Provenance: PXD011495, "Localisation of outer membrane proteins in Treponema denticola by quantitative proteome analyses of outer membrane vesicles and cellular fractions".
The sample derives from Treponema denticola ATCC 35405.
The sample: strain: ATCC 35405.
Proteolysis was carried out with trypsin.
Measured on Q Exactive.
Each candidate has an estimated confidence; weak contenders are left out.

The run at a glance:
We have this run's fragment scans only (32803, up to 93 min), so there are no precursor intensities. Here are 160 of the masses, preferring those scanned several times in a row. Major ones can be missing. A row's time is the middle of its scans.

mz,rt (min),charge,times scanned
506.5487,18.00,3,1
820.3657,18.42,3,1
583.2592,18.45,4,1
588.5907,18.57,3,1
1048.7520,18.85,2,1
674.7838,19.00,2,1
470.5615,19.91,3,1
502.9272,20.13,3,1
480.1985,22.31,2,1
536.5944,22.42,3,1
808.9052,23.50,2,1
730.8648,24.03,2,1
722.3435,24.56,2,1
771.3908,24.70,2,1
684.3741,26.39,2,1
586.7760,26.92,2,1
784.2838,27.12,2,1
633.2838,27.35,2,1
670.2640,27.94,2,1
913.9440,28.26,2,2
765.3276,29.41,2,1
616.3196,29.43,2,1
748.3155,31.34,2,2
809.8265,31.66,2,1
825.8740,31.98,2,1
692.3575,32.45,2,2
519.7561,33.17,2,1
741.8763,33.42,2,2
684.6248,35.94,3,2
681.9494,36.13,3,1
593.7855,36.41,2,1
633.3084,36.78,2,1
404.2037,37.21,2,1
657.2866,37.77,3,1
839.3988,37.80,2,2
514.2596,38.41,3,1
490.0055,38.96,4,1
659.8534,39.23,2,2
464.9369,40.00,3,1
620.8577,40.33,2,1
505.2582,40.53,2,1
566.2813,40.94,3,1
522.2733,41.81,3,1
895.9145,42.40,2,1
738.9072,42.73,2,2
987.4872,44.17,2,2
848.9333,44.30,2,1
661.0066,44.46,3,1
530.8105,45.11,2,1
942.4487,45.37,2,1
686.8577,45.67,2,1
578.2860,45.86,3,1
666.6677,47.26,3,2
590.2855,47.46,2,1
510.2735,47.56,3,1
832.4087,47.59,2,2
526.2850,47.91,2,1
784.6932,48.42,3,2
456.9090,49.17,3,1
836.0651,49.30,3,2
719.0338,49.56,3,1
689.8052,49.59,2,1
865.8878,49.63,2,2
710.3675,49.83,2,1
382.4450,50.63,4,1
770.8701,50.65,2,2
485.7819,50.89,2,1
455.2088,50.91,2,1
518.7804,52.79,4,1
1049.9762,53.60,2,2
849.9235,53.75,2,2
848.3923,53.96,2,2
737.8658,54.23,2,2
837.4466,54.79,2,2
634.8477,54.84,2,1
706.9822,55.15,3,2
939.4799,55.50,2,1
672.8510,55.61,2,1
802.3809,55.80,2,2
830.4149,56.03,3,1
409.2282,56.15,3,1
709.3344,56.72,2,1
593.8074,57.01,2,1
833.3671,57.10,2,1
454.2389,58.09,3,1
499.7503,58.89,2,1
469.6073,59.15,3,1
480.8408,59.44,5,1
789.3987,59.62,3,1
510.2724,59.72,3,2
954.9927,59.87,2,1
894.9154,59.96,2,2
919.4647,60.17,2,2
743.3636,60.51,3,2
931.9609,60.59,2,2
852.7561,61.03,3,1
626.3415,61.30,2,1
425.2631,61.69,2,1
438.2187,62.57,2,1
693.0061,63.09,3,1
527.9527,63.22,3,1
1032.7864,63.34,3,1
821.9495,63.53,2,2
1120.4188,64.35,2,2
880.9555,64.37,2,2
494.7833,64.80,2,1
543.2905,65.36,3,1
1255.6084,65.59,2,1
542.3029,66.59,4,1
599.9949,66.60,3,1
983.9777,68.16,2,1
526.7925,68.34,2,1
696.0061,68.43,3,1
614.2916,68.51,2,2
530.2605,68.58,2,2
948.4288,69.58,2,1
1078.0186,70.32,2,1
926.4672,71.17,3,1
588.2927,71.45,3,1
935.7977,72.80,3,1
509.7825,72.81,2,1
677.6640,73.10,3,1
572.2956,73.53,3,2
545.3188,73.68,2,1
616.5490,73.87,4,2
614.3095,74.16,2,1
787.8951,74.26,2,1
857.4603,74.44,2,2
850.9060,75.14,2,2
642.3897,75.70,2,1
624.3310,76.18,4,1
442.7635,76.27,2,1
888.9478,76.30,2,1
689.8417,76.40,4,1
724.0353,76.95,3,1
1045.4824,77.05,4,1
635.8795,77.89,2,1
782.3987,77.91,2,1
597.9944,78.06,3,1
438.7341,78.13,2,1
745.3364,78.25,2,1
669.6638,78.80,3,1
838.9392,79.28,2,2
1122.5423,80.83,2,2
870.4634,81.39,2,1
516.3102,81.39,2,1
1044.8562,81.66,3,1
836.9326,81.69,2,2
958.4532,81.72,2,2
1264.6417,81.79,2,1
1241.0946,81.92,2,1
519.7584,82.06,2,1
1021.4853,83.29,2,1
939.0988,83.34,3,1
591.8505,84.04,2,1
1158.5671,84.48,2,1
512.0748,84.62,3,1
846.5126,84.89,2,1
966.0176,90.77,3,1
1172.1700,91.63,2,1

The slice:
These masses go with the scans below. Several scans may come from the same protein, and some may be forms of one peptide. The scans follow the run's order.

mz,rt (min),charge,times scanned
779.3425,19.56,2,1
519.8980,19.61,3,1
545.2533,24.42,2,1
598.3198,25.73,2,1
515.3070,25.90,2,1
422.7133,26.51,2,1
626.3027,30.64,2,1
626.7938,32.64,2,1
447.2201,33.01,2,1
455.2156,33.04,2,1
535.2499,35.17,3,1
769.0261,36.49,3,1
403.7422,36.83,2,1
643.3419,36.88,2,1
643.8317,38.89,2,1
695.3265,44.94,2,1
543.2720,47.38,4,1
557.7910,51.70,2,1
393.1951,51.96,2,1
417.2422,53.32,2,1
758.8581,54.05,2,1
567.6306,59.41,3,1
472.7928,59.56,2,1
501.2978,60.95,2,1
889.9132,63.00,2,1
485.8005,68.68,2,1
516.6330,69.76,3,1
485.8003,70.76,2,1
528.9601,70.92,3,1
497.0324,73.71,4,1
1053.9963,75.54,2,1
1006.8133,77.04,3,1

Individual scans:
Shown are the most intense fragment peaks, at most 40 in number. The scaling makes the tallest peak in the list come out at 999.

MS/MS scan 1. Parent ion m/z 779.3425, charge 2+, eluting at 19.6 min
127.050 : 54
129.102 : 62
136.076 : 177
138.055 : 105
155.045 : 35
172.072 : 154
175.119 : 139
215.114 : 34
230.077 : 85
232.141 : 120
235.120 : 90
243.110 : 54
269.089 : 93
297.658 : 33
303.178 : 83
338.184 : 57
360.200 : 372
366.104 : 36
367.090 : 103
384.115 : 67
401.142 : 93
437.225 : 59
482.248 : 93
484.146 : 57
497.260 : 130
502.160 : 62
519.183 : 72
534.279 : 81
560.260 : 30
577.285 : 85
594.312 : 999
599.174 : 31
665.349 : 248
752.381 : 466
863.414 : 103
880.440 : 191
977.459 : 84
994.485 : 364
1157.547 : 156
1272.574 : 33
Peak assignments: imm Y at 136.076, b2-17 at 155.045, b2 at 172.072, y1 at 175.119, y2-17 at 215.114, internal ND at 230.077, y2 at 232.141, internal PH at 235.120, internal NQ at 243.110, b3-17 at 269.089, y3 at 303.178, y4 at 360.200, b4-17 at 384.115, b4 at 401.142, y5 at 497.260, y6-17 at 577.285, y6 at 594.312, y7 at 665.349, y8 at 752.381, y9-17 at 863.414, y9 at 880.440, y10-17 at 977.459, y10 at 994.485, y11 at 1157.547, y12 at 1272.574
Best hit: GNNDYNQSAPHGAGR
Certainty: 0.99
Protein: 3'-phosphate/5'-hydroxy nucleic acid ligase (TDE_0804, Q73PJ5)

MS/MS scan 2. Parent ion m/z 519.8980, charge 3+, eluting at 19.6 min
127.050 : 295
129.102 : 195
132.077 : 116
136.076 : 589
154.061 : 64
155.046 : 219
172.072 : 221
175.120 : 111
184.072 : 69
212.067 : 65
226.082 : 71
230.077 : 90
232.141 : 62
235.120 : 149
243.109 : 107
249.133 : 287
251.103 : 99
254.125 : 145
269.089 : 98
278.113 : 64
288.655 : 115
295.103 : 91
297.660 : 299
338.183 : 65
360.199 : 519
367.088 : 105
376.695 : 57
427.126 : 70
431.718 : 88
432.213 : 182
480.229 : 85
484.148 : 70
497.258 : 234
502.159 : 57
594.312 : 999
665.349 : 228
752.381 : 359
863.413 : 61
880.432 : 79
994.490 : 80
The same neutral mass as scan 1, at another charge and at about the same time. Shared peaks include scan 1's y2, y4, y5, y6, y7, y8, y9 and y10.
Peak assignments: imm Y at 136.076, b2-18 at 154.061, b2-17 at 155.046, b2 at 172.072, y1 at 175.120, internal ND at 230.077, y2 at 232.141, internal PH at 235.120, internal NQ at 243.109, y5(2+) at 249.133, b3-17 at 269.089, internal YN at 278.113, y6(2+) at 297.660, y4 at 360.199, y8(2+) at 376.695, y9-18(2+) at 431.718, y9-17(2+) at 432.213, y5-17 at 480.229, y5 at 497.258, y6 at 594.312, y7 at 665.349, y8 at 752.381, y9-17 at 863.413, y9 at 880.432, y10 at 994.490
Best hit: GNNDYNQSAPHGAGR
Certainty: 0.99
Protein: 3'-phosphate/5'-hydroxy nucleic acid ligase (TDE_0804, Q73PJ5)

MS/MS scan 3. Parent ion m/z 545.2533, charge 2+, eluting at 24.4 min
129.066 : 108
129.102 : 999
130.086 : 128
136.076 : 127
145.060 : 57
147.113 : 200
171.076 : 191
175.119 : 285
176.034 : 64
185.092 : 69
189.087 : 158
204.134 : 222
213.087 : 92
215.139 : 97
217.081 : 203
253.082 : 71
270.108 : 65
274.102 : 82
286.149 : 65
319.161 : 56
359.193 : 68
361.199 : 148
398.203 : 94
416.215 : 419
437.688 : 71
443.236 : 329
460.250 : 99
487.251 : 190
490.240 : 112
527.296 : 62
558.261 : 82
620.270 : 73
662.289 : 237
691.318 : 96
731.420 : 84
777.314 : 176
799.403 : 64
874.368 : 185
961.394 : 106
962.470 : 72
Peak assignments: y1-18 at 129.102, y1-17 at 130.086, y1 at 147.113, a2 at 189.087, y2 at 204.134, b2 at 217.081, internal PDG at 270.108, internal SGE at 274.102, y3 at 319.161, y4-18 at 398.203, y4 at 416.215, y5 at 487.251
Best hit: TDSGEIAPDGK
Certainty: 0.90
Protein: OmpA family protein (TDE_2028, Q73L37)
Likely interfering peptide: KSPDGDEWR (2+), giving y1 at 175.119, y2 at 361.199, y3 at 490.240, y5 at 662.289, y6 at 777.314, y7 at 874.368

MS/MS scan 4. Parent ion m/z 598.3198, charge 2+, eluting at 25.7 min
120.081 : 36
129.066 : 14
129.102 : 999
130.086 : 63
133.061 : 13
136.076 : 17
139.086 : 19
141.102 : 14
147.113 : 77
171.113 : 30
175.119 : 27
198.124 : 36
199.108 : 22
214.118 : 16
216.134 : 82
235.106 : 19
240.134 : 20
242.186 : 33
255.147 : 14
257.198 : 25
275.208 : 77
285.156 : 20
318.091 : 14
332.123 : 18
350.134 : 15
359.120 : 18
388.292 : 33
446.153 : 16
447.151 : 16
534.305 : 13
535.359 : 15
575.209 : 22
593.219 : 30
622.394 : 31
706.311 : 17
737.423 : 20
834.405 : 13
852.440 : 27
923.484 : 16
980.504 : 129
Peak assignments: imm F at 120.081, y1-18 at 129.102, y1-17 at 130.086, y1 at 147.113, b2-18 at 198.124, b2-17 at 199.108, b2 at 216.134, b3-18 at 255.147, y2-18 at 257.198, y2 at 275.208, internal DDS at 318.091, internal DSF-18 at 332.123, internal DSF at 350.134, internal GADD at 359.120, y3 at 388.292, y4 at 535.359, y5 at 622.394, y6 at 737.423, y7 at 852.440, y8 at 923.484, y9 at 980.504
Best hit: SKGADDSFLKK
Certainty: 0.99
Protein: OmpA family protein (TDE_2028, Q73L37)

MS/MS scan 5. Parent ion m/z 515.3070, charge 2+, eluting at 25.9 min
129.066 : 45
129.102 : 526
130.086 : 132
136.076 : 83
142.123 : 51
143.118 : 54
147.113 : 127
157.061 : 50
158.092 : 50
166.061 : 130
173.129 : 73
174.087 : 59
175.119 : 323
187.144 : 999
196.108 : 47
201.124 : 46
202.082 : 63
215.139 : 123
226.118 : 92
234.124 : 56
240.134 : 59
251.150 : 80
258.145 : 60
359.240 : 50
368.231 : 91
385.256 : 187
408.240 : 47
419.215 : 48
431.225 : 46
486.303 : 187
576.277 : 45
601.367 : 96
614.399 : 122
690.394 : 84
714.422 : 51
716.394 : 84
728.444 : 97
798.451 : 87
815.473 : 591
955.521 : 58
Peak assignments: y1-17 at 158.092, internal IS-28 at 173.129, internal SN-28 at 174.087, y1 at 175.119, a2 at 187.144, internal IS at 201.124, internal SN at 202.082, b2 at 215.139, y3-17 at 368.231, y3 at 385.256, y7(2+) at 408.240, internal SNKT at 431.225, y4 at 486.303, y5 at 614.399, y6 at 728.444, y7-17 at 798.451, y7 at 815.473
Best hit: TISNKTPLR
Certainty: 0.99
Protein: OmpA family protein (TDE_2028, Q73L37)

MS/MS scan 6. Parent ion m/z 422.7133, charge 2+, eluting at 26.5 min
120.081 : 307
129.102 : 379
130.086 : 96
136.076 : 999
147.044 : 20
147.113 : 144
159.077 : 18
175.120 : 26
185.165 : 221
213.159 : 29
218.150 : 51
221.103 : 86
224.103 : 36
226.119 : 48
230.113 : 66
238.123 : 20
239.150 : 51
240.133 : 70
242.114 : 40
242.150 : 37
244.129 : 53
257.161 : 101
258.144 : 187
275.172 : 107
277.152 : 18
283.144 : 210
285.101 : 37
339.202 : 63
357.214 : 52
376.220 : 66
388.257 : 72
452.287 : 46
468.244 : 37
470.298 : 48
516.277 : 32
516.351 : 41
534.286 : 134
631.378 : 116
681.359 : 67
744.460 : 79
Peak assignments: imm F at 120.081, y1-18 at 129.102, y1-17 at 130.086, imm Y at 136.076, y1 at 147.113, internal GT at 159.077, internal TQ at 230.113, y2-18 at 257.161, y2-17 at 258.144, y2 at 275.172, a2 at 283.144, y3 at 376.220, y5-18 at 516.277, y5 at 534.286, y6 at 681.359
Best hit: YFGTTQK
Certainty: 0.99
Protein: Uncharacterized protein (TDE_2708, Q73J68)
Likely interfering peptide: VLDKLQK (2+), giving b2 at 213.159, y3 at 388.257, y4 at 516.351, y5 at 631.378, y6 at 744.460

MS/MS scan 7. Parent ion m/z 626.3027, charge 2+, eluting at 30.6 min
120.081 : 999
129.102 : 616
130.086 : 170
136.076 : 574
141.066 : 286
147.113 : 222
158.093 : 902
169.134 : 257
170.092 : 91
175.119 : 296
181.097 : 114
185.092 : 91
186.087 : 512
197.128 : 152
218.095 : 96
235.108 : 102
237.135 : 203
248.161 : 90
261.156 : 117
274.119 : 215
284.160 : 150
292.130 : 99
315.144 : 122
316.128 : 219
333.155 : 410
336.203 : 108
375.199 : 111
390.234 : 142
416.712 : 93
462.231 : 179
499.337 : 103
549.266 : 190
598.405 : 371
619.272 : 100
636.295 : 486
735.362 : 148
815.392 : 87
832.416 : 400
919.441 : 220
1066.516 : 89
Peak assignments: imm F at 120.081, y1-18 at 129.102, y1-17 at 130.086, y1 at 147.113, a2 at 158.093, internal PV-28 at 169.134, internal SP at 185.092, b2 at 186.087, internal PV at 197.128, internal FS at 235.108, y2 at 261.156, internal SPV at 284.160, b3-18 at 315.144, b3-17 at 316.128, b3 at 333.155, y3 at 375.199, y8(2+) at 416.712, y4 at 462.231, y5 at 549.266, y6-17 at 619.272, y6 at 636.295, y7 at 735.362, y8-17 at 815.392, y8 at 832.416, y9 at 919.441, y10 at 1066.516
Best hit: NAFSPVSSSNNK
Certainty: 0.99
Protein: OmpA family protein (TDE_2028, Q73L37)

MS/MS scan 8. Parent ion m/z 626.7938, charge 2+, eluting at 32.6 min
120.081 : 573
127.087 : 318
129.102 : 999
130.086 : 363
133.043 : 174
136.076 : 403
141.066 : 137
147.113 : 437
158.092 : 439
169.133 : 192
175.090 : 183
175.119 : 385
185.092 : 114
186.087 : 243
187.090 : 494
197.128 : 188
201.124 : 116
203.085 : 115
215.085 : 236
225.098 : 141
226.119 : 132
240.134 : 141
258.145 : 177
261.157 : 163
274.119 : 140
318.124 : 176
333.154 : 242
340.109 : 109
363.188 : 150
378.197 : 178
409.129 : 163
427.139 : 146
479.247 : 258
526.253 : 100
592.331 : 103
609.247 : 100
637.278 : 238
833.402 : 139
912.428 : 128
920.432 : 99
Compared with scan 7, this peptide measures about 0.98 Da heavier. Shared peaks include that scan's b2, b3, y1 and y2. Shifted by that mass: scan 7's y6 to 637.278, y8 to 833.402, y9 to 920.432.
Peak assignments: imm F at 120.081, y1-18 at 129.102, y1-17 at 130.086, y1 at 147.113, a2 at 158.092, b2 at 186.087, y2 at 261.157, b3 at 333.154, y6 at 637.278, y8 at 833.402, y9 at 920.432
Best hit: NAFSPVSSSN(deam)NK
Certainty: 0.70
Other contenders: NAFSPVSSSNN(deam)K (0.25)
Protein: OmpA family protein (TDE_2028, Q73L37)

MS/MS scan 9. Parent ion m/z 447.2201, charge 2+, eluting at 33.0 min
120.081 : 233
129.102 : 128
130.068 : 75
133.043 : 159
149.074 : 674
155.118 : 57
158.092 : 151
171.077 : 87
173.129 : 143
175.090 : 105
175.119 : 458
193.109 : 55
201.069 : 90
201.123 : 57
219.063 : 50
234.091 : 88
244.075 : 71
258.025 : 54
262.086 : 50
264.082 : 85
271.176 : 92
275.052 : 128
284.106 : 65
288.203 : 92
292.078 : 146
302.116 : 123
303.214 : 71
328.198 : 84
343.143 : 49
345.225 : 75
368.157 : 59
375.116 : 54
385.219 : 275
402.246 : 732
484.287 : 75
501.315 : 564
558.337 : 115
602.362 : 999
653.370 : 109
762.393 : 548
Peak assignments: imm C(cam) at 133.043, y1-17 at 158.092, internal TV-28 at 173.129, y1 at 175.119, internal TV at 201.123, internal C(cam)T-28 at 234.091, internal C(cam)T-18 at 244.075, internal C(cam)T at 262.086, a2 at 264.082, y2-17 at 271.176, y2 at 288.203, b2 at 292.078, y3-17 at 328.198, y3 at 345.225, b3-18 at 375.116, y4-17 at 385.219, y4 at 402.246, y5-17 at 484.287, y5 at 501.315, y6 at 602.362, y7 at 762.393
Best hit: MC(cam)TVGGIR
Certainty: 0.99
Protein: Conserved domain protein (TDE_2467, Q73JR7)

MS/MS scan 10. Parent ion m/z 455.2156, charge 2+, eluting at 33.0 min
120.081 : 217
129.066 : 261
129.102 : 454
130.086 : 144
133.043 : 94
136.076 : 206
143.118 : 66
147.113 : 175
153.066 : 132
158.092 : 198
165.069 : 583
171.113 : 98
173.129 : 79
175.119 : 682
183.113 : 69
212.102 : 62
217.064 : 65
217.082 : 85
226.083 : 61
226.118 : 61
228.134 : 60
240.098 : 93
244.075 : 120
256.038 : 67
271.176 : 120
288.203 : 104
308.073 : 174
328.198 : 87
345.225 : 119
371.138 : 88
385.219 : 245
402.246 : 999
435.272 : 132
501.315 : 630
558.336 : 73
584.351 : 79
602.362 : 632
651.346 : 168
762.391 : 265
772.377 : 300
Compared with scan 9, this peptide measures about 15.99 Da heavier. Shared peaks include scan 9's y1, y2, y3, y4, y5, y6 and y7. Moved by the same mass: that scan's b2 to 308.073.
Peak assignments: imm C(cam) at 133.043, internal GI-28 at 143.118, y1-17 at 158.092, internal GI at 171.113, y1 at 175.119, internal GGI at 228.134, b2-64 at 244.075, y2-17 at 271.176, y2 at 288.203, b2 at 308.073, y3-17 at 328.198, y3 at 345.225, y4-17 at 385.219, y4 at 402.246, y5 at 501.315, y6-18 at 584.351, y6 at 602.362, y7 at 762.391
Best hit: M(ox)C(cam)TVGGIR
Certainty: 0.99
Protein: Conserved domain protein (TDE_2467, Q73JR7)

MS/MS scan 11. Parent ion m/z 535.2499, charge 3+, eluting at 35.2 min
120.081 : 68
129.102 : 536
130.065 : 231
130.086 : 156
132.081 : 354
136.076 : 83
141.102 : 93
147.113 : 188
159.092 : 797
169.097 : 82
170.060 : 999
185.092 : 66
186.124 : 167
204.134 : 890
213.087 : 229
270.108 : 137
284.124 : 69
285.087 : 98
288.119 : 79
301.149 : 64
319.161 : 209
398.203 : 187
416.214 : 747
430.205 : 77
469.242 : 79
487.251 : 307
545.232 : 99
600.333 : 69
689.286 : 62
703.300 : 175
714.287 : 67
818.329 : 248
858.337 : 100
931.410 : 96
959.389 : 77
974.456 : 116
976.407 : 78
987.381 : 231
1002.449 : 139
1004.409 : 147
Relative to scan 3, the neutral mass is about 514.24 Da heavier. The peaks in common include that scan's y1, y2, y3, y4 and y5.
Peak assignments: y1-18 at 129.102, y1-17 at 130.086, internal AP-28 at 141.102, y1 at 147.113, imm W at 159.092, internal AP at 169.097, internal PD-28 at 185.092, y2-18 at 186.124, y2 at 204.134, internal PD at 213.087, internal PDG at 270.108, internal APD at 284.124, y3-18 at 301.149, y3 at 319.161, y4-18 at 398.203, y4 at 416.214, internal DGRT at 430.205, y5-18 at 469.242, y5 at 487.251, y6 at 600.333, b6-17 at 714.287, b8-17 at 858.337, a9 at 976.407, b9-17 at 987.381, b9 at 1004.409
Best hit: WDGRTDSGEIAPDGK
Certainty: 0.99
Protein: OmpA family protein (TDE_2028, Q73L37)

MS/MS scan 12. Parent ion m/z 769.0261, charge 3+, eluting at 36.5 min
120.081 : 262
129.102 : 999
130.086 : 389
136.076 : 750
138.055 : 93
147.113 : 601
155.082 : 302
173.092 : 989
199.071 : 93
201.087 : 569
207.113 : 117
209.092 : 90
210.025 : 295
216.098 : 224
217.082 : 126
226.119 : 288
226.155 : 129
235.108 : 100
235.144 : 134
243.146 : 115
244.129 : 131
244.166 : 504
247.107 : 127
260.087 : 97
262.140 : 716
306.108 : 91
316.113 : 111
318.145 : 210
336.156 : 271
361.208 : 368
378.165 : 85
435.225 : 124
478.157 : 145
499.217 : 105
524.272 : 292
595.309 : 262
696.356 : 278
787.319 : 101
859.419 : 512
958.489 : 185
Peak assignments: y1-18 at 129.102, y1-17 at 130.086, imm Y at 136.076, y1 at 147.113, a2 at 173.092, internal SE-18 at 199.071, b2 at 201.087, internal AY-28 at 207.113, internal SQ at 216.098, internal SE at 217.082, internal AY at 235.108, internal NK at 243.146, y2-18 at 244.129, y2 at 262.140, b3 at 316.113, internal YTA-18 at 318.145, internal YTA at 336.156, y3 at 361.208, internal YVD at 378.165, internal VYTA at 435.225, internal YTAY at 499.217, y4 at 524.272, y5 at 595.309, y6 at 696.356, b7 at 787.319, y7 at 859.419, y8 at 958.489
Best hit: AEDDNKNKSESQVYTAYVDK isolated at M+1
Certainty: 0.98
Protein: OmpA family protein (TDE_2028, Q73L37)

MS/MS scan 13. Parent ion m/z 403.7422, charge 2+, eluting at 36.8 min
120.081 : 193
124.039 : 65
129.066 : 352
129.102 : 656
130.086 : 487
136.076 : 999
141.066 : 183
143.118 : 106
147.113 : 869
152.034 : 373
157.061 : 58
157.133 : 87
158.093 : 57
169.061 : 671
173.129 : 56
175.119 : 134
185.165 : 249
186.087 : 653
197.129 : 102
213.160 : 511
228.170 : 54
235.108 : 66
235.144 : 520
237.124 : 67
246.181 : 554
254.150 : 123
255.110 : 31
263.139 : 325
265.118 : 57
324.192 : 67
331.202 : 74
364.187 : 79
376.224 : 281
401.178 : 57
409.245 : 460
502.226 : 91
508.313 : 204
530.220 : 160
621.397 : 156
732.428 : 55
Peak assignments: y1-18 at 129.102, y1-17 at 130.086, imm Y at 136.076, y1 at 147.113, a2 at 158.093, b2-17 at 169.061, internal LV-28 at 185.165, b2 at 186.087, internal LV at 213.160, y2-18 at 228.170, internal VY-28 at 235.144, y2 at 246.181, internal VY at 263.139, internal LVY at 376.224, y3 at 409.245, y4 at 508.313, y5 at 621.397, y6-17 at 732.428
Best hit: GQLVYVK
Certainty: 0.99
Protein: Uncharacterized protein (TDE_2708, Q73J68)

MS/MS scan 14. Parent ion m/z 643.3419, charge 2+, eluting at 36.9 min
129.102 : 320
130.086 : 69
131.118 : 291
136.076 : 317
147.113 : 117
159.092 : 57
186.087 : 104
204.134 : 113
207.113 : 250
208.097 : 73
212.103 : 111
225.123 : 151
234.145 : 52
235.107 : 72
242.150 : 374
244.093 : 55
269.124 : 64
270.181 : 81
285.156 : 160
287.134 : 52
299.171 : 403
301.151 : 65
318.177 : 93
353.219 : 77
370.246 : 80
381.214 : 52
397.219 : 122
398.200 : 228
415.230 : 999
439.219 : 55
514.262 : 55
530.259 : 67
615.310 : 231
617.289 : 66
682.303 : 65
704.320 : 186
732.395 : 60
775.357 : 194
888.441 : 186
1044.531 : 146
Peak assignments: y1-18 at 129.102, y1-17 at 130.086, y1 at 147.113, internal QG at 186.087, y2 at 204.134, internal PN at 212.103, b2-17 at 225.123, b2 at 242.150, internal PNG at 269.124, internal GVL at 270.181, internal QGV at 285.156, b3 at 299.171, y3-17 at 301.151, y3 at 318.177, b4-17 at 381.214, y4-18 at 397.219, y4-17 at 398.200, y4 at 415.230, y5 at 530.259, y6 at 617.289, y7 at 704.320, y8 at 775.357, y9 at 888.441, y11 at 1044.531
Best hit: IQGVLASSDPNGK
Certainty: 0.99
Protein: Uncharacterized protein (TDE_2708, Q73J68)

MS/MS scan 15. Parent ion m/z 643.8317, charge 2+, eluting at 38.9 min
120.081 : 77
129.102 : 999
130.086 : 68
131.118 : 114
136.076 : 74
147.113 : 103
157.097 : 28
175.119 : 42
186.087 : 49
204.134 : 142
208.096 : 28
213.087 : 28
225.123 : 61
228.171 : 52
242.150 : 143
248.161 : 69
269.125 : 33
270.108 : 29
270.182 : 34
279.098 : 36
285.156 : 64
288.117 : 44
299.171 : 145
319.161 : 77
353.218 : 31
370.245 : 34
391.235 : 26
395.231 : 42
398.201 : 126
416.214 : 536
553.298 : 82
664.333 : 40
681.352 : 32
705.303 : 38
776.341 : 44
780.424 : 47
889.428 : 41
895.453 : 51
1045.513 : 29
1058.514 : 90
Against scan 14, the neutral mass is about 0.98 Da heavier. The peaks in common include scan 14's b2, b3, y1 and y2. Moved by the same mass: scan 14's y3 to 319.161, y4 to 416.214, y7 to 705.303, y8 to 776.341, y9 to 889.428.
Peak assignments: y1-18 at 129.102, y1-17 at 130.086, y1 at 147.113, y2 at 204.134, b2-17 at 225.123, b2 at 242.150, internal PN(deam)G at 270.108, internal GVL at 270.182, internal QGV at 285.156, b3 at 299.171, y3 at 319.161, y4-18 at 398.201, y4 at 416.214, y7 at 705.303, y8 at 776.341, y9 at 889.428, y11 at 1045.513
Best hit: IQGVLASSDPN(deam)GK
Certainty: 0.99
Protein: Uncharacterized protein (TDE_2708, Q73J68)

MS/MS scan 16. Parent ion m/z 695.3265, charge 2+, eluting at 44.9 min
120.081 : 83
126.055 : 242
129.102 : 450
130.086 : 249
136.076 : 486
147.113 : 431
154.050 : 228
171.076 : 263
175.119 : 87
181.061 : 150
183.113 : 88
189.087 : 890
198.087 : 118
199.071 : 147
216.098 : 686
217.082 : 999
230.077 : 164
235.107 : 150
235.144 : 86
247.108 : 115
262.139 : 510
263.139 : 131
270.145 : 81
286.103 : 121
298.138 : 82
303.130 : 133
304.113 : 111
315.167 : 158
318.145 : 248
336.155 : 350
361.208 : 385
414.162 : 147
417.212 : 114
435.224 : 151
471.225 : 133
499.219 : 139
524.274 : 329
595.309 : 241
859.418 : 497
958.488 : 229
Peak assignments: y1-18 at 129.102, y1-17 at 130.086, imm Y at 136.076, y1 at 147.113, a2 at 189.087, internal SQ-18 at 198.087, b2-18 at 199.071, internal SQ at 216.098, b2 at 217.082, internal AY at 235.107, internal VY-28 at 235.144, y2 at 262.139, internal VY at 263.139, b3-18 at 286.103, b3 at 304.113, internal SQV at 315.167, internal YTA-18 at 318.145, internal YTA at 336.155, y3 at 361.208, b4-18 at 414.162, internal VYTA at 435.224, internal YTAY at 499.219, y4 at 524.274, y5 at 595.309, y7 at 859.418, y8 at 958.488
Best hit: SESQVYTAYVDK
Certainty: 0.90
Protein: OmpA family protein (TDE_2028, Q73L37)

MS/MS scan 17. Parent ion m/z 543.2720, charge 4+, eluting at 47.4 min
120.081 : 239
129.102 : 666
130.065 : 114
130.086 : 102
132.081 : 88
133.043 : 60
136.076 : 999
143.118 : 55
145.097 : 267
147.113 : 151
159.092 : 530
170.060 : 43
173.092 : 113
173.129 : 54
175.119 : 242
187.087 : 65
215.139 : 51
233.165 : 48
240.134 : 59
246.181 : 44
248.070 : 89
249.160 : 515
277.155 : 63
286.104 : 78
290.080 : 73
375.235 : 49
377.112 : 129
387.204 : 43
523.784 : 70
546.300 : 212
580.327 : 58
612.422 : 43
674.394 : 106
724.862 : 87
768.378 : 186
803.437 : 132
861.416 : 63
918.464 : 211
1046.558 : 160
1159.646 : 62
Peak assignments: imm C(cam) at 133.043, imm Y at 136.076, internal TA-28 at 145.097, imm W at 159.092, internal TA at 173.092, y1 at 175.119, internal IT at 215.139, internal SC(cam) at 248.070, a2 at 249.160, b2 at 277.155, internal C(cam)E at 290.080, y3 at 375.235, internal SC(cam)E at 377.112, y9(2+) at 523.784, y5 at 546.300, y10(2+) at 580.327, y6 at 674.394, y12(2+) at 724.862, y13(2+) at 768.378, y7 at 803.437, y14(2+) at 861.416, y8 at 918.464, y9 at 1046.558, y10 at 1159.646
Best hit: YITAWSC(cam)EIKDEKGNTVR
Certainty: 0.99
Protein: OmpA family protein (TDE_2028, Q73L37)

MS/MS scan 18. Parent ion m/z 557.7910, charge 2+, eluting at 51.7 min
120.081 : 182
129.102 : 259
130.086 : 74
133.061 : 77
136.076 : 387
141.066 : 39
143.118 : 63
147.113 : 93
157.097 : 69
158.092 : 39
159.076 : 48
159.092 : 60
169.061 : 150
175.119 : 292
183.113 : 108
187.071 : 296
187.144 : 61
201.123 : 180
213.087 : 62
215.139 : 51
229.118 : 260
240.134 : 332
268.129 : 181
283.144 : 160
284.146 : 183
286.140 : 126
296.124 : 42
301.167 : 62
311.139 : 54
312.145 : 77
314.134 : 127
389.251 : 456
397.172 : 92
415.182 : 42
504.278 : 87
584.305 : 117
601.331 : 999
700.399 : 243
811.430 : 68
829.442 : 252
Peak assignments: internal GV-28 at 129.102, internal GV at 157.097, y1-17 at 158.092, a2 at 159.076, b2-18 at 169.061, y1 at 175.119, b2 at 187.071, internal TL-28 at 187.144, internal VE-28 at 201.123, internal PD at 213.087, internal TL at 215.139, internal VE at 229.118, b3-18 at 268.129, b3 at 286.140, internal PDT-18 at 296.124, y5(2+) at 301.167, internal PDT at 314.134, y3 at 389.251, b4-18 at 397.172, b4 at 415.182, y4 at 504.278, y5-17 at 584.305, y5 at 601.331, y6 at 700.399, y7-18 at 811.430, y7 at 829.442
Best hit: EGVEVPDTLR
Certainty: 0.99
Protein: OmpA family protein (TDE_2028, Q73L37)

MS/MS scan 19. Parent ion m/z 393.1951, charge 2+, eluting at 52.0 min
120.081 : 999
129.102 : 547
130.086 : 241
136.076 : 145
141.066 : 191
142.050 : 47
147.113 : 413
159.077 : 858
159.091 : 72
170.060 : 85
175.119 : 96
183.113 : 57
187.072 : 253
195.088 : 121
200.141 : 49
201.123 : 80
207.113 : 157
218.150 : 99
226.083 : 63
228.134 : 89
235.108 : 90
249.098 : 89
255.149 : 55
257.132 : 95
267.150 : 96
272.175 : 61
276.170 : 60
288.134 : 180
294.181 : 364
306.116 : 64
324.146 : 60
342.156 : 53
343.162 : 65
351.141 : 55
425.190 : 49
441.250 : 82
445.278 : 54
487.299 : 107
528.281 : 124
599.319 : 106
Peak assignments: imm F at 120.081, y1-18 at 129.102, y1-17 at 130.086, y1 at 147.113, a2 at 159.077, b2 at 187.072, internal SF-28 at 207.113, internal SF at 235.108, y2-18 at 276.170, y2 at 294.181, y3 at 441.250, y4 at 528.281, y5 at 599.319
Best hit: DAASFFK
Certainty: 0.99
Protein: OmpA family protein (TDE_2028, Q73L37)

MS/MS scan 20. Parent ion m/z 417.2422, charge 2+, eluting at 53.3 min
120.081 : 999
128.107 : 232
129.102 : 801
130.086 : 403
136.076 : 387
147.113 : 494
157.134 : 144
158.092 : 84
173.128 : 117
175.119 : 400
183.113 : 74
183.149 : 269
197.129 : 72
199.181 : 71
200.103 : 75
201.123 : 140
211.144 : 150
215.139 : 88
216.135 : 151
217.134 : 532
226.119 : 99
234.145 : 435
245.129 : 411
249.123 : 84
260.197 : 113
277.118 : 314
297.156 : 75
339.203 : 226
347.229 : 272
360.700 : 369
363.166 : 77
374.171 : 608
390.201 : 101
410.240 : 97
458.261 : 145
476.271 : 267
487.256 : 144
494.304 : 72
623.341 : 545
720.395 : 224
Peak assignments: imm F at 120.081, y1-18 at 129.102, y1-17 at 130.086, y1 at 147.113, internal LS-28 at 173.128, internal LS-18 at 183.113, a2 at 183.149, internal LS at 201.123, b2 at 211.144, y2-18 at 216.135, internal PF-28 at 217.134, y2 at 234.145, internal PF at 245.129, internal FE-28 at 249.123, internal FE at 277.118, y3 at 347.229, y6(2+) at 360.700, internal PFE at 374.171, internal FEL at 390.201, y4-18 at 458.261, y4 at 476.271, b4 at 487.256, y5 at 623.341, y6 at 720.395
Best hit: IPFELSK
Certainty: 0.99
Protein: Aminotransferase, class-V (TDE_0103, Q73RI5)

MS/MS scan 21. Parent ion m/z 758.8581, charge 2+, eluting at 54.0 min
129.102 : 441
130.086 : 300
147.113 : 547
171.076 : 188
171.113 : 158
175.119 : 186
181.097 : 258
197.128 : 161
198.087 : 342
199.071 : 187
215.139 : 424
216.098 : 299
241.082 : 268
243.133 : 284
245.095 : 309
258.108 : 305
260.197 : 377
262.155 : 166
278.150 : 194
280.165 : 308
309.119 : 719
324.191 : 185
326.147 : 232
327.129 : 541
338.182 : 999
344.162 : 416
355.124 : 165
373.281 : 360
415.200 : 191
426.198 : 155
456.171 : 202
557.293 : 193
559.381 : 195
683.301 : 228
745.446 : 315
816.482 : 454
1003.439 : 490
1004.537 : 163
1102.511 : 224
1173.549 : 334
Peak assignments: y1 at 175.119, b2-64 at 181.097, b2 at 245.095, b3-64 at 280.165, y2 at 338.182, b3 at 344.162, b4 at 415.200, y9 at 1003.439, y10 at 1102.511, y11 at 1173.549
Best hit: M(ox)PVAVGFTTGSDYR
Certainty: 0.90
Protein: Uncharacterized protein (TDE_2708, Q73J68)
Likely interfering peptide: QSQENIAGESVLIK (2+), giving y1 at 147.113, b2 at 216.098, y2 at 260.197, y3 at 373.281, y5 at 559.381, y7 at 745.446, y8 at 816.482

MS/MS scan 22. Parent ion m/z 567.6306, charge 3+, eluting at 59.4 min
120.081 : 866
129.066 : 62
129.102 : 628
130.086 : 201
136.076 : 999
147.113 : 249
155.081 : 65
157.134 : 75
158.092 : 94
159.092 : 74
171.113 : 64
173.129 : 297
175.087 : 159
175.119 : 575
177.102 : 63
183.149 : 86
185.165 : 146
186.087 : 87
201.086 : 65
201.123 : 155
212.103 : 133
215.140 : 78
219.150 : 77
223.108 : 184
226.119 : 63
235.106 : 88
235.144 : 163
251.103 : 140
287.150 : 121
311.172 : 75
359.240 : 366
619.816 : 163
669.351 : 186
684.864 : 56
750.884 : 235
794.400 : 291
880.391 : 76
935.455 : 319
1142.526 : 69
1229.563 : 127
Peak assignments: imm F at 120.081, imm Y at 136.076, y1-17 at 158.092, a2 at 173.129, y1 at 175.119, b2 at 201.123, internal PN at 212.103, internal SY-28 at 223.108, internal SY at 251.103, y3 at 359.240, y10(2+) at 619.816, y11(2+) at 669.351, y12(2+) at 750.884, y13(2+) at 794.400, y8 at 935.455
Best hit: ISYVFRPNSYDAIR
Certainty: 0.99
Protein: Uncharacterized protein (TDE_2708, Q73J68)

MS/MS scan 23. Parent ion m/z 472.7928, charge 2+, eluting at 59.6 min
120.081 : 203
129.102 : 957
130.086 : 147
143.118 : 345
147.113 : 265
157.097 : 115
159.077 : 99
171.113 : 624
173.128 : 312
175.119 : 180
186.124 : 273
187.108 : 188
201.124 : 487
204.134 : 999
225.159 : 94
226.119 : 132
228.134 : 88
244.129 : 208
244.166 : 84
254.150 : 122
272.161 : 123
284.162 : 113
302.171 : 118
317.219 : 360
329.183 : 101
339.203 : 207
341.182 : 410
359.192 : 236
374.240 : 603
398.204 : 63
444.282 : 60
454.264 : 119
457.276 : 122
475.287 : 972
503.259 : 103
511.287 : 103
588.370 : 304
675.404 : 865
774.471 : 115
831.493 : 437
Peak assignments: y1-18 at 129.102, y1-17 at 130.086, a2 at 143.118, y1 at 147.113, internal GV at 157.097, internal TG at 159.077, b2 at 171.113, internal SI-28 at 173.128, y2-18 at 186.124, y2-17 at 187.108, internal SI at 201.124, y2 at 204.134, internal GVS-18 at 226.119, internal GLG at 228.134, internal GVS at 244.129, internal ITG-18 at 254.150, internal ITG at 272.161, internal SIT-18 at 284.162, internal SIT at 302.171, y3 at 317.219, internal TGLG at 329.183, b4-18 at 339.203, internal SITG at 359.192, y4 at 374.240, y5-18 at 457.276, y5 at 475.287, y6 at 588.370, y7 at 675.404, y8 at 774.471, y9 at 831.493
Best hit: LGVSITGLGK
Certainty: 0.99
Protein: OmpA family protein (TDE_2028, Q73L37)

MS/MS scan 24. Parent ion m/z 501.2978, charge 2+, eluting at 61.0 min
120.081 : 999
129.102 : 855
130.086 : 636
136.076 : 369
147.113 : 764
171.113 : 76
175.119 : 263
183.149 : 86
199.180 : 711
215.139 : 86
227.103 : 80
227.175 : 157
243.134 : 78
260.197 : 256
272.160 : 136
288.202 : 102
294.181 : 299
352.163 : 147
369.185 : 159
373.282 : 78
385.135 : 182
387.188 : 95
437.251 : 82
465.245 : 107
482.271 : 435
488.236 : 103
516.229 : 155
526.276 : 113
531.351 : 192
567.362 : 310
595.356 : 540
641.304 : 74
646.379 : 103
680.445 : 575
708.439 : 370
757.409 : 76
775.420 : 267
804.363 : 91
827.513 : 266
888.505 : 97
Peak assignments: y1-18 at 129.102, y1-17 at 130.086, y1 at 147.113, a2 at 199.180, b2 at 227.175, y2 at 260.197, internal TGL at 272.160, y3 at 373.282, internal DTGL at 387.188, y5 at 531.351, y6 at 646.379, y7-18 at 757.409, y7 at 775.420, y8 at 888.505
Best hit: LLEDTGLLK
Certainty: 0.99
Protein: PolyA polymerase family protein (TDE_1033, Q73NW9)

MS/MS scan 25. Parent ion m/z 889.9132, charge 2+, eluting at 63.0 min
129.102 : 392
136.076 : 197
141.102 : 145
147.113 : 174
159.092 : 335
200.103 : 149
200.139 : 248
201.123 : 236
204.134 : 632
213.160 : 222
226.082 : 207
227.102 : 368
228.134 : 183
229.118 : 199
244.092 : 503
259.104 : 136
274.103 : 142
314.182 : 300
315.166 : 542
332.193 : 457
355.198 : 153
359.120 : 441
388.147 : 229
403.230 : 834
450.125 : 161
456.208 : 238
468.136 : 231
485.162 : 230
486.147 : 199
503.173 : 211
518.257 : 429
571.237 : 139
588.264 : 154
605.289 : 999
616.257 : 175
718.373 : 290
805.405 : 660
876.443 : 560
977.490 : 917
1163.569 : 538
Peak assignments: y1-18 at 129.102, y1 at 147.113, imm W at 159.092, internal AQ at 200.103, internal SI at 201.123, y2 at 204.134, internal NE-18 at 226.082, internal DL at 229.118, internal NE at 244.092, b3 at 259.104, internal SDA at 274.103, y3-18 at 314.182, y3-17 at 315.166, y3 at 332.193, internal NED at 359.120, b4 at 388.147, y4 at 403.230, b5-18 at 485.162, b5-17 at 486.147, b5 at 503.173, y5 at 518.257, y6-17 at 588.264, y6 at 605.289, b6 at 616.257, y7 at 718.373, y8 at 805.405, y9 at 876.443, y10 at 977.490, y11 at 1163.569
Best hit: GSNEDLWTASISDAQGK
Certainty: 0.99
Protein: OmpA family protein (TDE_2028, Q73L37)

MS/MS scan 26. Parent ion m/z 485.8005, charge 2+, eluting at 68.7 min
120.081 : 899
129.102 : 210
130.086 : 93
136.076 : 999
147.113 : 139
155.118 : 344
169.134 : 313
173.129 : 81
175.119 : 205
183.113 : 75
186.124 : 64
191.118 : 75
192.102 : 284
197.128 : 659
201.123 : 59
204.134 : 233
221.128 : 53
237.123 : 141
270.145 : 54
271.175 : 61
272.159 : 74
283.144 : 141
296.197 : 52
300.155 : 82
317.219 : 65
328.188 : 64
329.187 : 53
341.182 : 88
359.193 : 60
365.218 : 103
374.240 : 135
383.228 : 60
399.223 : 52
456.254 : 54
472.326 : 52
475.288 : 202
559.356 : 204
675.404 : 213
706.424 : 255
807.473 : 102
Compared with scan 23, the neutral mass is about 26.02 Da heavier. The peaks in common include that scan's y1, y2, y3, y4, y5 and y7. Shifted by that mass: that scan's b2 to 197.128.
Peak assignments: y1-18 at 129.102, y1-17 at 130.086, y1 at 147.113, a2 at 169.134, y2-18 at 186.124, b2 at 197.128, y2 at 204.134, internal ITG at 272.159, b3 at 296.197, y3 at 317.219, internal SITG at 359.193, b4-18 at 365.218, y4 at 374.240, b4 at 383.228, y5 at 475.288, y7 at 675.404
Best hit: (+26)-LGVSITGLGK
Certainty: 0.90
Protein: OmpA family protein (TDE_2028, Q73L37)

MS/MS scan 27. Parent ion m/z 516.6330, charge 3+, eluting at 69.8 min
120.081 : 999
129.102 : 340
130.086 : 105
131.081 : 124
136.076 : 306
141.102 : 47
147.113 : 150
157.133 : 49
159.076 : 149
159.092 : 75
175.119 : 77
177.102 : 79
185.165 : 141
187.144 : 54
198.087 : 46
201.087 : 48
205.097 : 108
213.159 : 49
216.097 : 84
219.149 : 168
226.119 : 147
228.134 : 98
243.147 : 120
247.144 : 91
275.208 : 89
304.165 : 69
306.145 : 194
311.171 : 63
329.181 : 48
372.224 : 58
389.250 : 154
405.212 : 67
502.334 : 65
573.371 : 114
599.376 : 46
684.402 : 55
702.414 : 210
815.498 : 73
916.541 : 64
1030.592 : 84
Peak assignments: imm F at 120.081, y1-18 at 129.102, y1-17 at 130.086, a2 at 131.081, y1 at 147.113, b2 at 159.076, internal GF-28 at 177.102, internal VI-28 at 185.165, internal NT-18 at 198.087, internal EA at 201.087, internal GF at 205.097, internal VI at 213.159, internal NT at 216.097, internal FV-28 at 219.149, internal IN at 228.134, internal NK at 243.147, internal FV at 247.144, y2 at 275.208, internal GFV at 304.165, b3 at 306.145, internal INT-18 at 311.171, internal INT at 329.181, y3-17 at 372.224, y3 at 389.250, b4 at 405.212, y4 at 502.334, y5 at 573.371, y6-18 at 684.402, y6 at 702.414, y7 at 815.498, y8 at 916.541, y9 at 1030.592
Best hit: TGFVINTLEAINKK
Certainty: 0.99
Protein: OmpA family protein (TDE_2028, Q73L37)

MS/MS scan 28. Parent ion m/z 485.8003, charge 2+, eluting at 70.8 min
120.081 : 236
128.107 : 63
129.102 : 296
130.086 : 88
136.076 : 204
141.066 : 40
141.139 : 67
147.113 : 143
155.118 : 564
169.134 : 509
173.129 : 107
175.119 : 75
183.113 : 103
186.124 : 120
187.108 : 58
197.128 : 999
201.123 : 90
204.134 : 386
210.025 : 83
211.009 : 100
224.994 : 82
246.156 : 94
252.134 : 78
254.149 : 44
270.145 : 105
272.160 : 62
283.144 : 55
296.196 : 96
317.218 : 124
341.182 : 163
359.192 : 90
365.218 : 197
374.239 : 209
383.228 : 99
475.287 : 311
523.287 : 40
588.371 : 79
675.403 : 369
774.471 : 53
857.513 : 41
Same precursor as scan 26, but 2 min later. The peaks in common include that scan's b3, b4, y1, y2, y3, y4, y5 and y7.
Peak assignments: y1-18 at 129.102, y1-17 at 130.086, y1 at 147.113, a2 at 169.134, internal SI-28 at 173.129, internal SI-18 at 183.113, y2-18 at 186.124, y2-17 at 187.108, b2 at 197.128, internal SI at 201.123, y2 at 204.134, internal ITG-18 at 254.149, internal ITG at 272.160, b3 at 296.196, y3 at 317.218, internal SITG at 359.192, b4-18 at 365.218, y4 at 374.239, b4 at 383.228, y5 at 475.287, y6 at 588.371, y7 at 675.403, y8 at 774.471
Best hit: (+26)-LGVSITGLGK
Certainty: 0.85
Protein: OmpA family protein (TDE_2028, Q73L37)

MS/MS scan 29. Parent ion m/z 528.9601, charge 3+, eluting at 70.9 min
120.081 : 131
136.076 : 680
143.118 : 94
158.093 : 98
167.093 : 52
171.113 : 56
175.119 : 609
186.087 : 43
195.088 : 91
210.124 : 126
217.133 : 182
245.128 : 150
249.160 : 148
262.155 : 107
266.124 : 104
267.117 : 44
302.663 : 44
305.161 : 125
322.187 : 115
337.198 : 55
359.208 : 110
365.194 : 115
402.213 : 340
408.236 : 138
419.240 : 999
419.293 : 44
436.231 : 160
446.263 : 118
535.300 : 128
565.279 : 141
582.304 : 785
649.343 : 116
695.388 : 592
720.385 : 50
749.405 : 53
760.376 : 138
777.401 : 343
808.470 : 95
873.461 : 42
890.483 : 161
Peak assignments: imm F at 120.081, imm Y at 136.076, a2 at 143.118, y1-17 at 158.093, internal GH-28 at 167.093, b2 at 171.113, y1 at 175.119, internal NA at 186.087, internal GH at 195.088, y3(2+) at 210.124, internal PF-28 at 217.133, internal PF at 245.128, internal GHA at 266.124, y2-17 at 305.161, y2 at 322.187, a4 at 337.198, b4 at 365.194, y3-17 at 402.213, a5 at 408.236, y3 at 419.240, b5 at 436.231, b6 at 535.300, y4-17 at 565.279, y4 at 582.304, b7 at 649.343, y5 at 695.388, b8 at 720.385, a9 at 749.405, b9-17 at 760.376, b9 at 777.401, y6 at 808.470, b10-17 at 873.461, b10 at 890.483
Best hit: GLGHAVNAGLLYPFR
Certainty: 0.99
Protein: OmpA family protein (TDE_2028, Q73L37)

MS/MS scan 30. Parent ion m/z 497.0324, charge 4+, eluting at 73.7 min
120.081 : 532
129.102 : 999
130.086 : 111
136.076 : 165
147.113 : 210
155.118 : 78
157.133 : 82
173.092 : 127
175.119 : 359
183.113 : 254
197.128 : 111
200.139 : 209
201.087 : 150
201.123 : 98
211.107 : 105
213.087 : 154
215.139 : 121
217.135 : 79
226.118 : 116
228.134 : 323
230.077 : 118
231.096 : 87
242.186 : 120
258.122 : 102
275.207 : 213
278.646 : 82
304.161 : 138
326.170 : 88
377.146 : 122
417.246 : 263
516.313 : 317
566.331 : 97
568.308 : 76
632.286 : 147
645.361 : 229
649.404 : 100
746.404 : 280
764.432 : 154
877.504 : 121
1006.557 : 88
Peak assignments: imm F at 120.081, y1-18 at 129.102, y1-17 at 130.086, y1 at 147.113, a2 at 200.139, b2-17 at 211.107, b2 at 228.134, y2 at 275.207, internal PDL at 326.170, internal DNF at 377.146, b5-17 at 566.331, y5 at 649.404, y6 at 764.432, y7 at 877.504, y8 at 1006.557
Best hit: LNIKNPDLAELDNFIKK
Certainty: 0.90
Protein: 3'-phosphate/5'-hydroxy nucleic acid ligase (TDE_0804, Q73PJ5)
Likely interfering peptide: DKAWMLTEVIER (3+), giving y1 at 175.119, y2 at 304.161, y3 at 417.246, y4 at 516.313, b5 at 632.286, y6 at 746.404

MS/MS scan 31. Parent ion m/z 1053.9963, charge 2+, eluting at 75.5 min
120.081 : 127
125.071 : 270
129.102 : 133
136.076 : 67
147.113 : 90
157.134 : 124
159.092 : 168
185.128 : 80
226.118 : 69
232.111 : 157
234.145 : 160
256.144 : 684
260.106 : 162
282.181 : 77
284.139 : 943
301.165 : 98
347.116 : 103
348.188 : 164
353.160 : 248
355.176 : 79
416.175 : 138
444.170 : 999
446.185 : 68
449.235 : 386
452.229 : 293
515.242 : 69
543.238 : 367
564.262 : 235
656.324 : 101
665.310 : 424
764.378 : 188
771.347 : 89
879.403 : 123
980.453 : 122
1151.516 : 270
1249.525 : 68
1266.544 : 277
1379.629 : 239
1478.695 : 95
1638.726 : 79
Peak assignments: y1-18 at 129.102, y1 at 147.113, a2 at 157.134, imm W at 159.092, b2 at 185.128, y2 at 234.145, b3 at 282.181, y3 at 348.188, internal PWC(cam) at 444.170, internal WC(cam)V at 446.185, y4 at 449.235, internal PWC(cam)V at 543.238, y5 at 564.262, internal PWC(cam)VI at 656.324, y6 at 665.310, y7 at 764.378, internal PWC(cam)VID at 771.347, y8 at 879.403, y9 at 980.453, y11 at 1151.516, y12-17 at 1249.525, y12 at 1266.544, y13 at 1379.629, y14 at 1478.695, y15 at 1638.726
Best hit: ALPWC(cam)VIDGNTDVTDTNSK isolated at M+1
Certainty: 0.99
Protein: Uncharacterized protein (TDE_2708, Q73J68)

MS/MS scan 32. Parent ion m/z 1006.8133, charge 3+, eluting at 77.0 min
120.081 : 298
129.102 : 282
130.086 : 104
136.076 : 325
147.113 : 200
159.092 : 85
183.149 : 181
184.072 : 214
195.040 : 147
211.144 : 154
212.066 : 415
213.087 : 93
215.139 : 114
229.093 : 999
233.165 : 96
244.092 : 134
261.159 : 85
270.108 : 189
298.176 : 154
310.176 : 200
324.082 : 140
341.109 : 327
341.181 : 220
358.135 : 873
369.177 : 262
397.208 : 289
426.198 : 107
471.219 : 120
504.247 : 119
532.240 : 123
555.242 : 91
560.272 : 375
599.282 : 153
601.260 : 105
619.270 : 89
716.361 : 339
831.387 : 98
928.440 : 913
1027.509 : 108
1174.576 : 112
Peak assignments: imm F at 120.081, y1-18 at 129.102, y1-17 at 130.086, imm Y at 136.076, y1 at 147.113, imm W at 159.092, internal PL-28 at 183.149, internal PL at 211.144, b2-17 at 212.066, internal PD at 213.087, internal LT at 215.139, b2 at 229.093, internal IF-28 at 233.165, internal NE at 244.092, internal IF at 261.159, internal PDG at 270.108, internal PLS at 298.176, y2 at 310.176, b3-17 at 341.109, b3 at 358.135, internal VPDG at 369.177, y3 at 397.208, b4 at 471.219, internal PDGVY at 532.240, b5-17 at 555.242, y4 at 560.272, internal PLSWD at 599.282, internal PDGVYS at 619.270, y6 at 716.361, y7 at 831.387, y8 at 928.440, y9 at 1027.509, y10 at 1174.576
Best hit: NNELTPLSWDGKDDSGIFVPDGVYSYK isolated at M+2
Certainty: 0.90
Protein: OmpA family protein (TDE_2028, Q73L37)

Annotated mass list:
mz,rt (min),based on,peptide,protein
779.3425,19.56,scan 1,GNNDYNQSAPHGAGR,3'-phosphate/5'-hydroxy nucleic acid ligase (Q73PJ5)
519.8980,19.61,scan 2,GNNDYNQSAPHGAGR,3'-phosphate/5'-hydroxy nucleic acid ligase (Q73PJ5)
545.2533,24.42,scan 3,TDSGEIAPDGK,OmpA family protein (Q73L37)
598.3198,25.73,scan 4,SKGADDSFLKK,OmpA family protein (Q73L37)
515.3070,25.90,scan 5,TISNKTPLR,OmpA family protein (Q73L37)
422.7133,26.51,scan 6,YFGTTQK,Uncharacterized protein (Q73J68)
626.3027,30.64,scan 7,NAFSPVSSSNNK,OmpA family protein (Q73L37)
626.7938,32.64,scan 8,NAFSPVSSSN(deam)NK (site uncertain),OmpA family protein (Q73L37)
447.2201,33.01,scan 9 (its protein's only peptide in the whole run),MC(cam)TVGGIR,Conserved domain protein (Q73JR7) (rests on one peptide)
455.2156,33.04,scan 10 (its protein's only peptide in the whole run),M(ox)C(cam)TVGGIR,Conserved domain protein (Q73JR7) (rests on one peptide)
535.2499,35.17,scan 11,WDGRTDSGEIAPDGK,OmpA family protein (Q73L37)
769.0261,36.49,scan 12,AEDDNKNKSESQVYTAYVDK isolated at M+1,OmpA family protein (Q73L37)
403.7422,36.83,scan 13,GQLVYVK,Uncharacterized protein (Q73J68)
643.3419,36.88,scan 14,IQGVLASSDPNGK,Uncharacterized protein (Q73J68)
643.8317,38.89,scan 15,IQGVLASSDPN(deam)GK,Uncharacterized protein (Q73J68)
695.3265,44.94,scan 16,SESQVYTAYVDK,OmpA family protein (Q73L37)
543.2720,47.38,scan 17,YITAWSC(cam)EIKDEKGNTVR,OmpA family protein (Q73L37)
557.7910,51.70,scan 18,EGVEVPDTLR,OmpA family protein (Q73L37)
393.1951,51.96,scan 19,DAASFFK,OmpA family protein (Q73L37)
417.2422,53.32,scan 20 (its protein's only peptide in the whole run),IPFELSK,"Aminotransferase, class-V (Q73RI5) (rests on one peptide)"
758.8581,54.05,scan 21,M(ox)PVAVGFTTGSDYR,Uncharacterized protein (Q73J68)
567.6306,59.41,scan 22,ISYVFRPNSYDAIR,Uncharacterized protein (Q73J68)
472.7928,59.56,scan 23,LGVSITGLGK,OmpA family protein (Q73L37)
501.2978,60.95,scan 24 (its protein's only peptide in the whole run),LLEDTGLLK,PolyA polymerase family protein (Q73NW9) (rests on one peptide)
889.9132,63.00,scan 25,GSNEDLWTASISDAQGK,OmpA family protein (Q73L37)
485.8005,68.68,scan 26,(+26)-LGVSITGLGK,OmpA family protein (Q73L37)
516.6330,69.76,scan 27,TGFVINTLEAINKK,OmpA family protein (Q73L37)
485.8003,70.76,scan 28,(+26)-LGVSITGLGK,OmpA family protein (Q73L37)
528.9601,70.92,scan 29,GLGHAVNAGLLYPFR,OmpA family protein (Q73L37)
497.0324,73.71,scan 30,LNIKNPDLAELDNFIKK,3'-phosphate/5'-hydroxy nucleic acid ligase (Q73PJ5)
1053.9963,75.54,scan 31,ALPWC(cam)VIDGNTDVTDTNSK isolated at M+1,Uncharacterized protein (Q73J68)
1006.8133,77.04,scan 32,NNELTPLSWDGKDDSGIFVPDGVYSYK isolated at M+2,OmpA family protein (Q73L37)

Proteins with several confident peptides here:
- Scans 1, 2 and 30: 2 peptides of 3'-phosphate/5'-hydroxy nucleic acid ligase (TDE_0804, Q73PJ5). These scans cover residues 82-98 and 289-303 of its 375 residues.
- Scans 3, 4, 5, 7, 8, 11, 12, 16, 17, 18, 19, 23, 25, 26, 27, 28, 29 and 32: 15 peptides of OmpA family protein (TDE_2028, Q73L37). These scans cover residues 65-79, 154-163, 234-247, 264-274, 350-376, 380-386, 393-417, 424-443, 478-494, 503-529 and 563-574 of its 1338 residues.
- Scans 6, 13, 14, 15, 21, 22 and 31: 6 peptides of Uncharacterized protein (TDE_2708, Q73J68). These scans cover residues 1854-1872, 1956-1968, 1993-1999, 2037-2050 and 2093-2113 of its 2120 residues.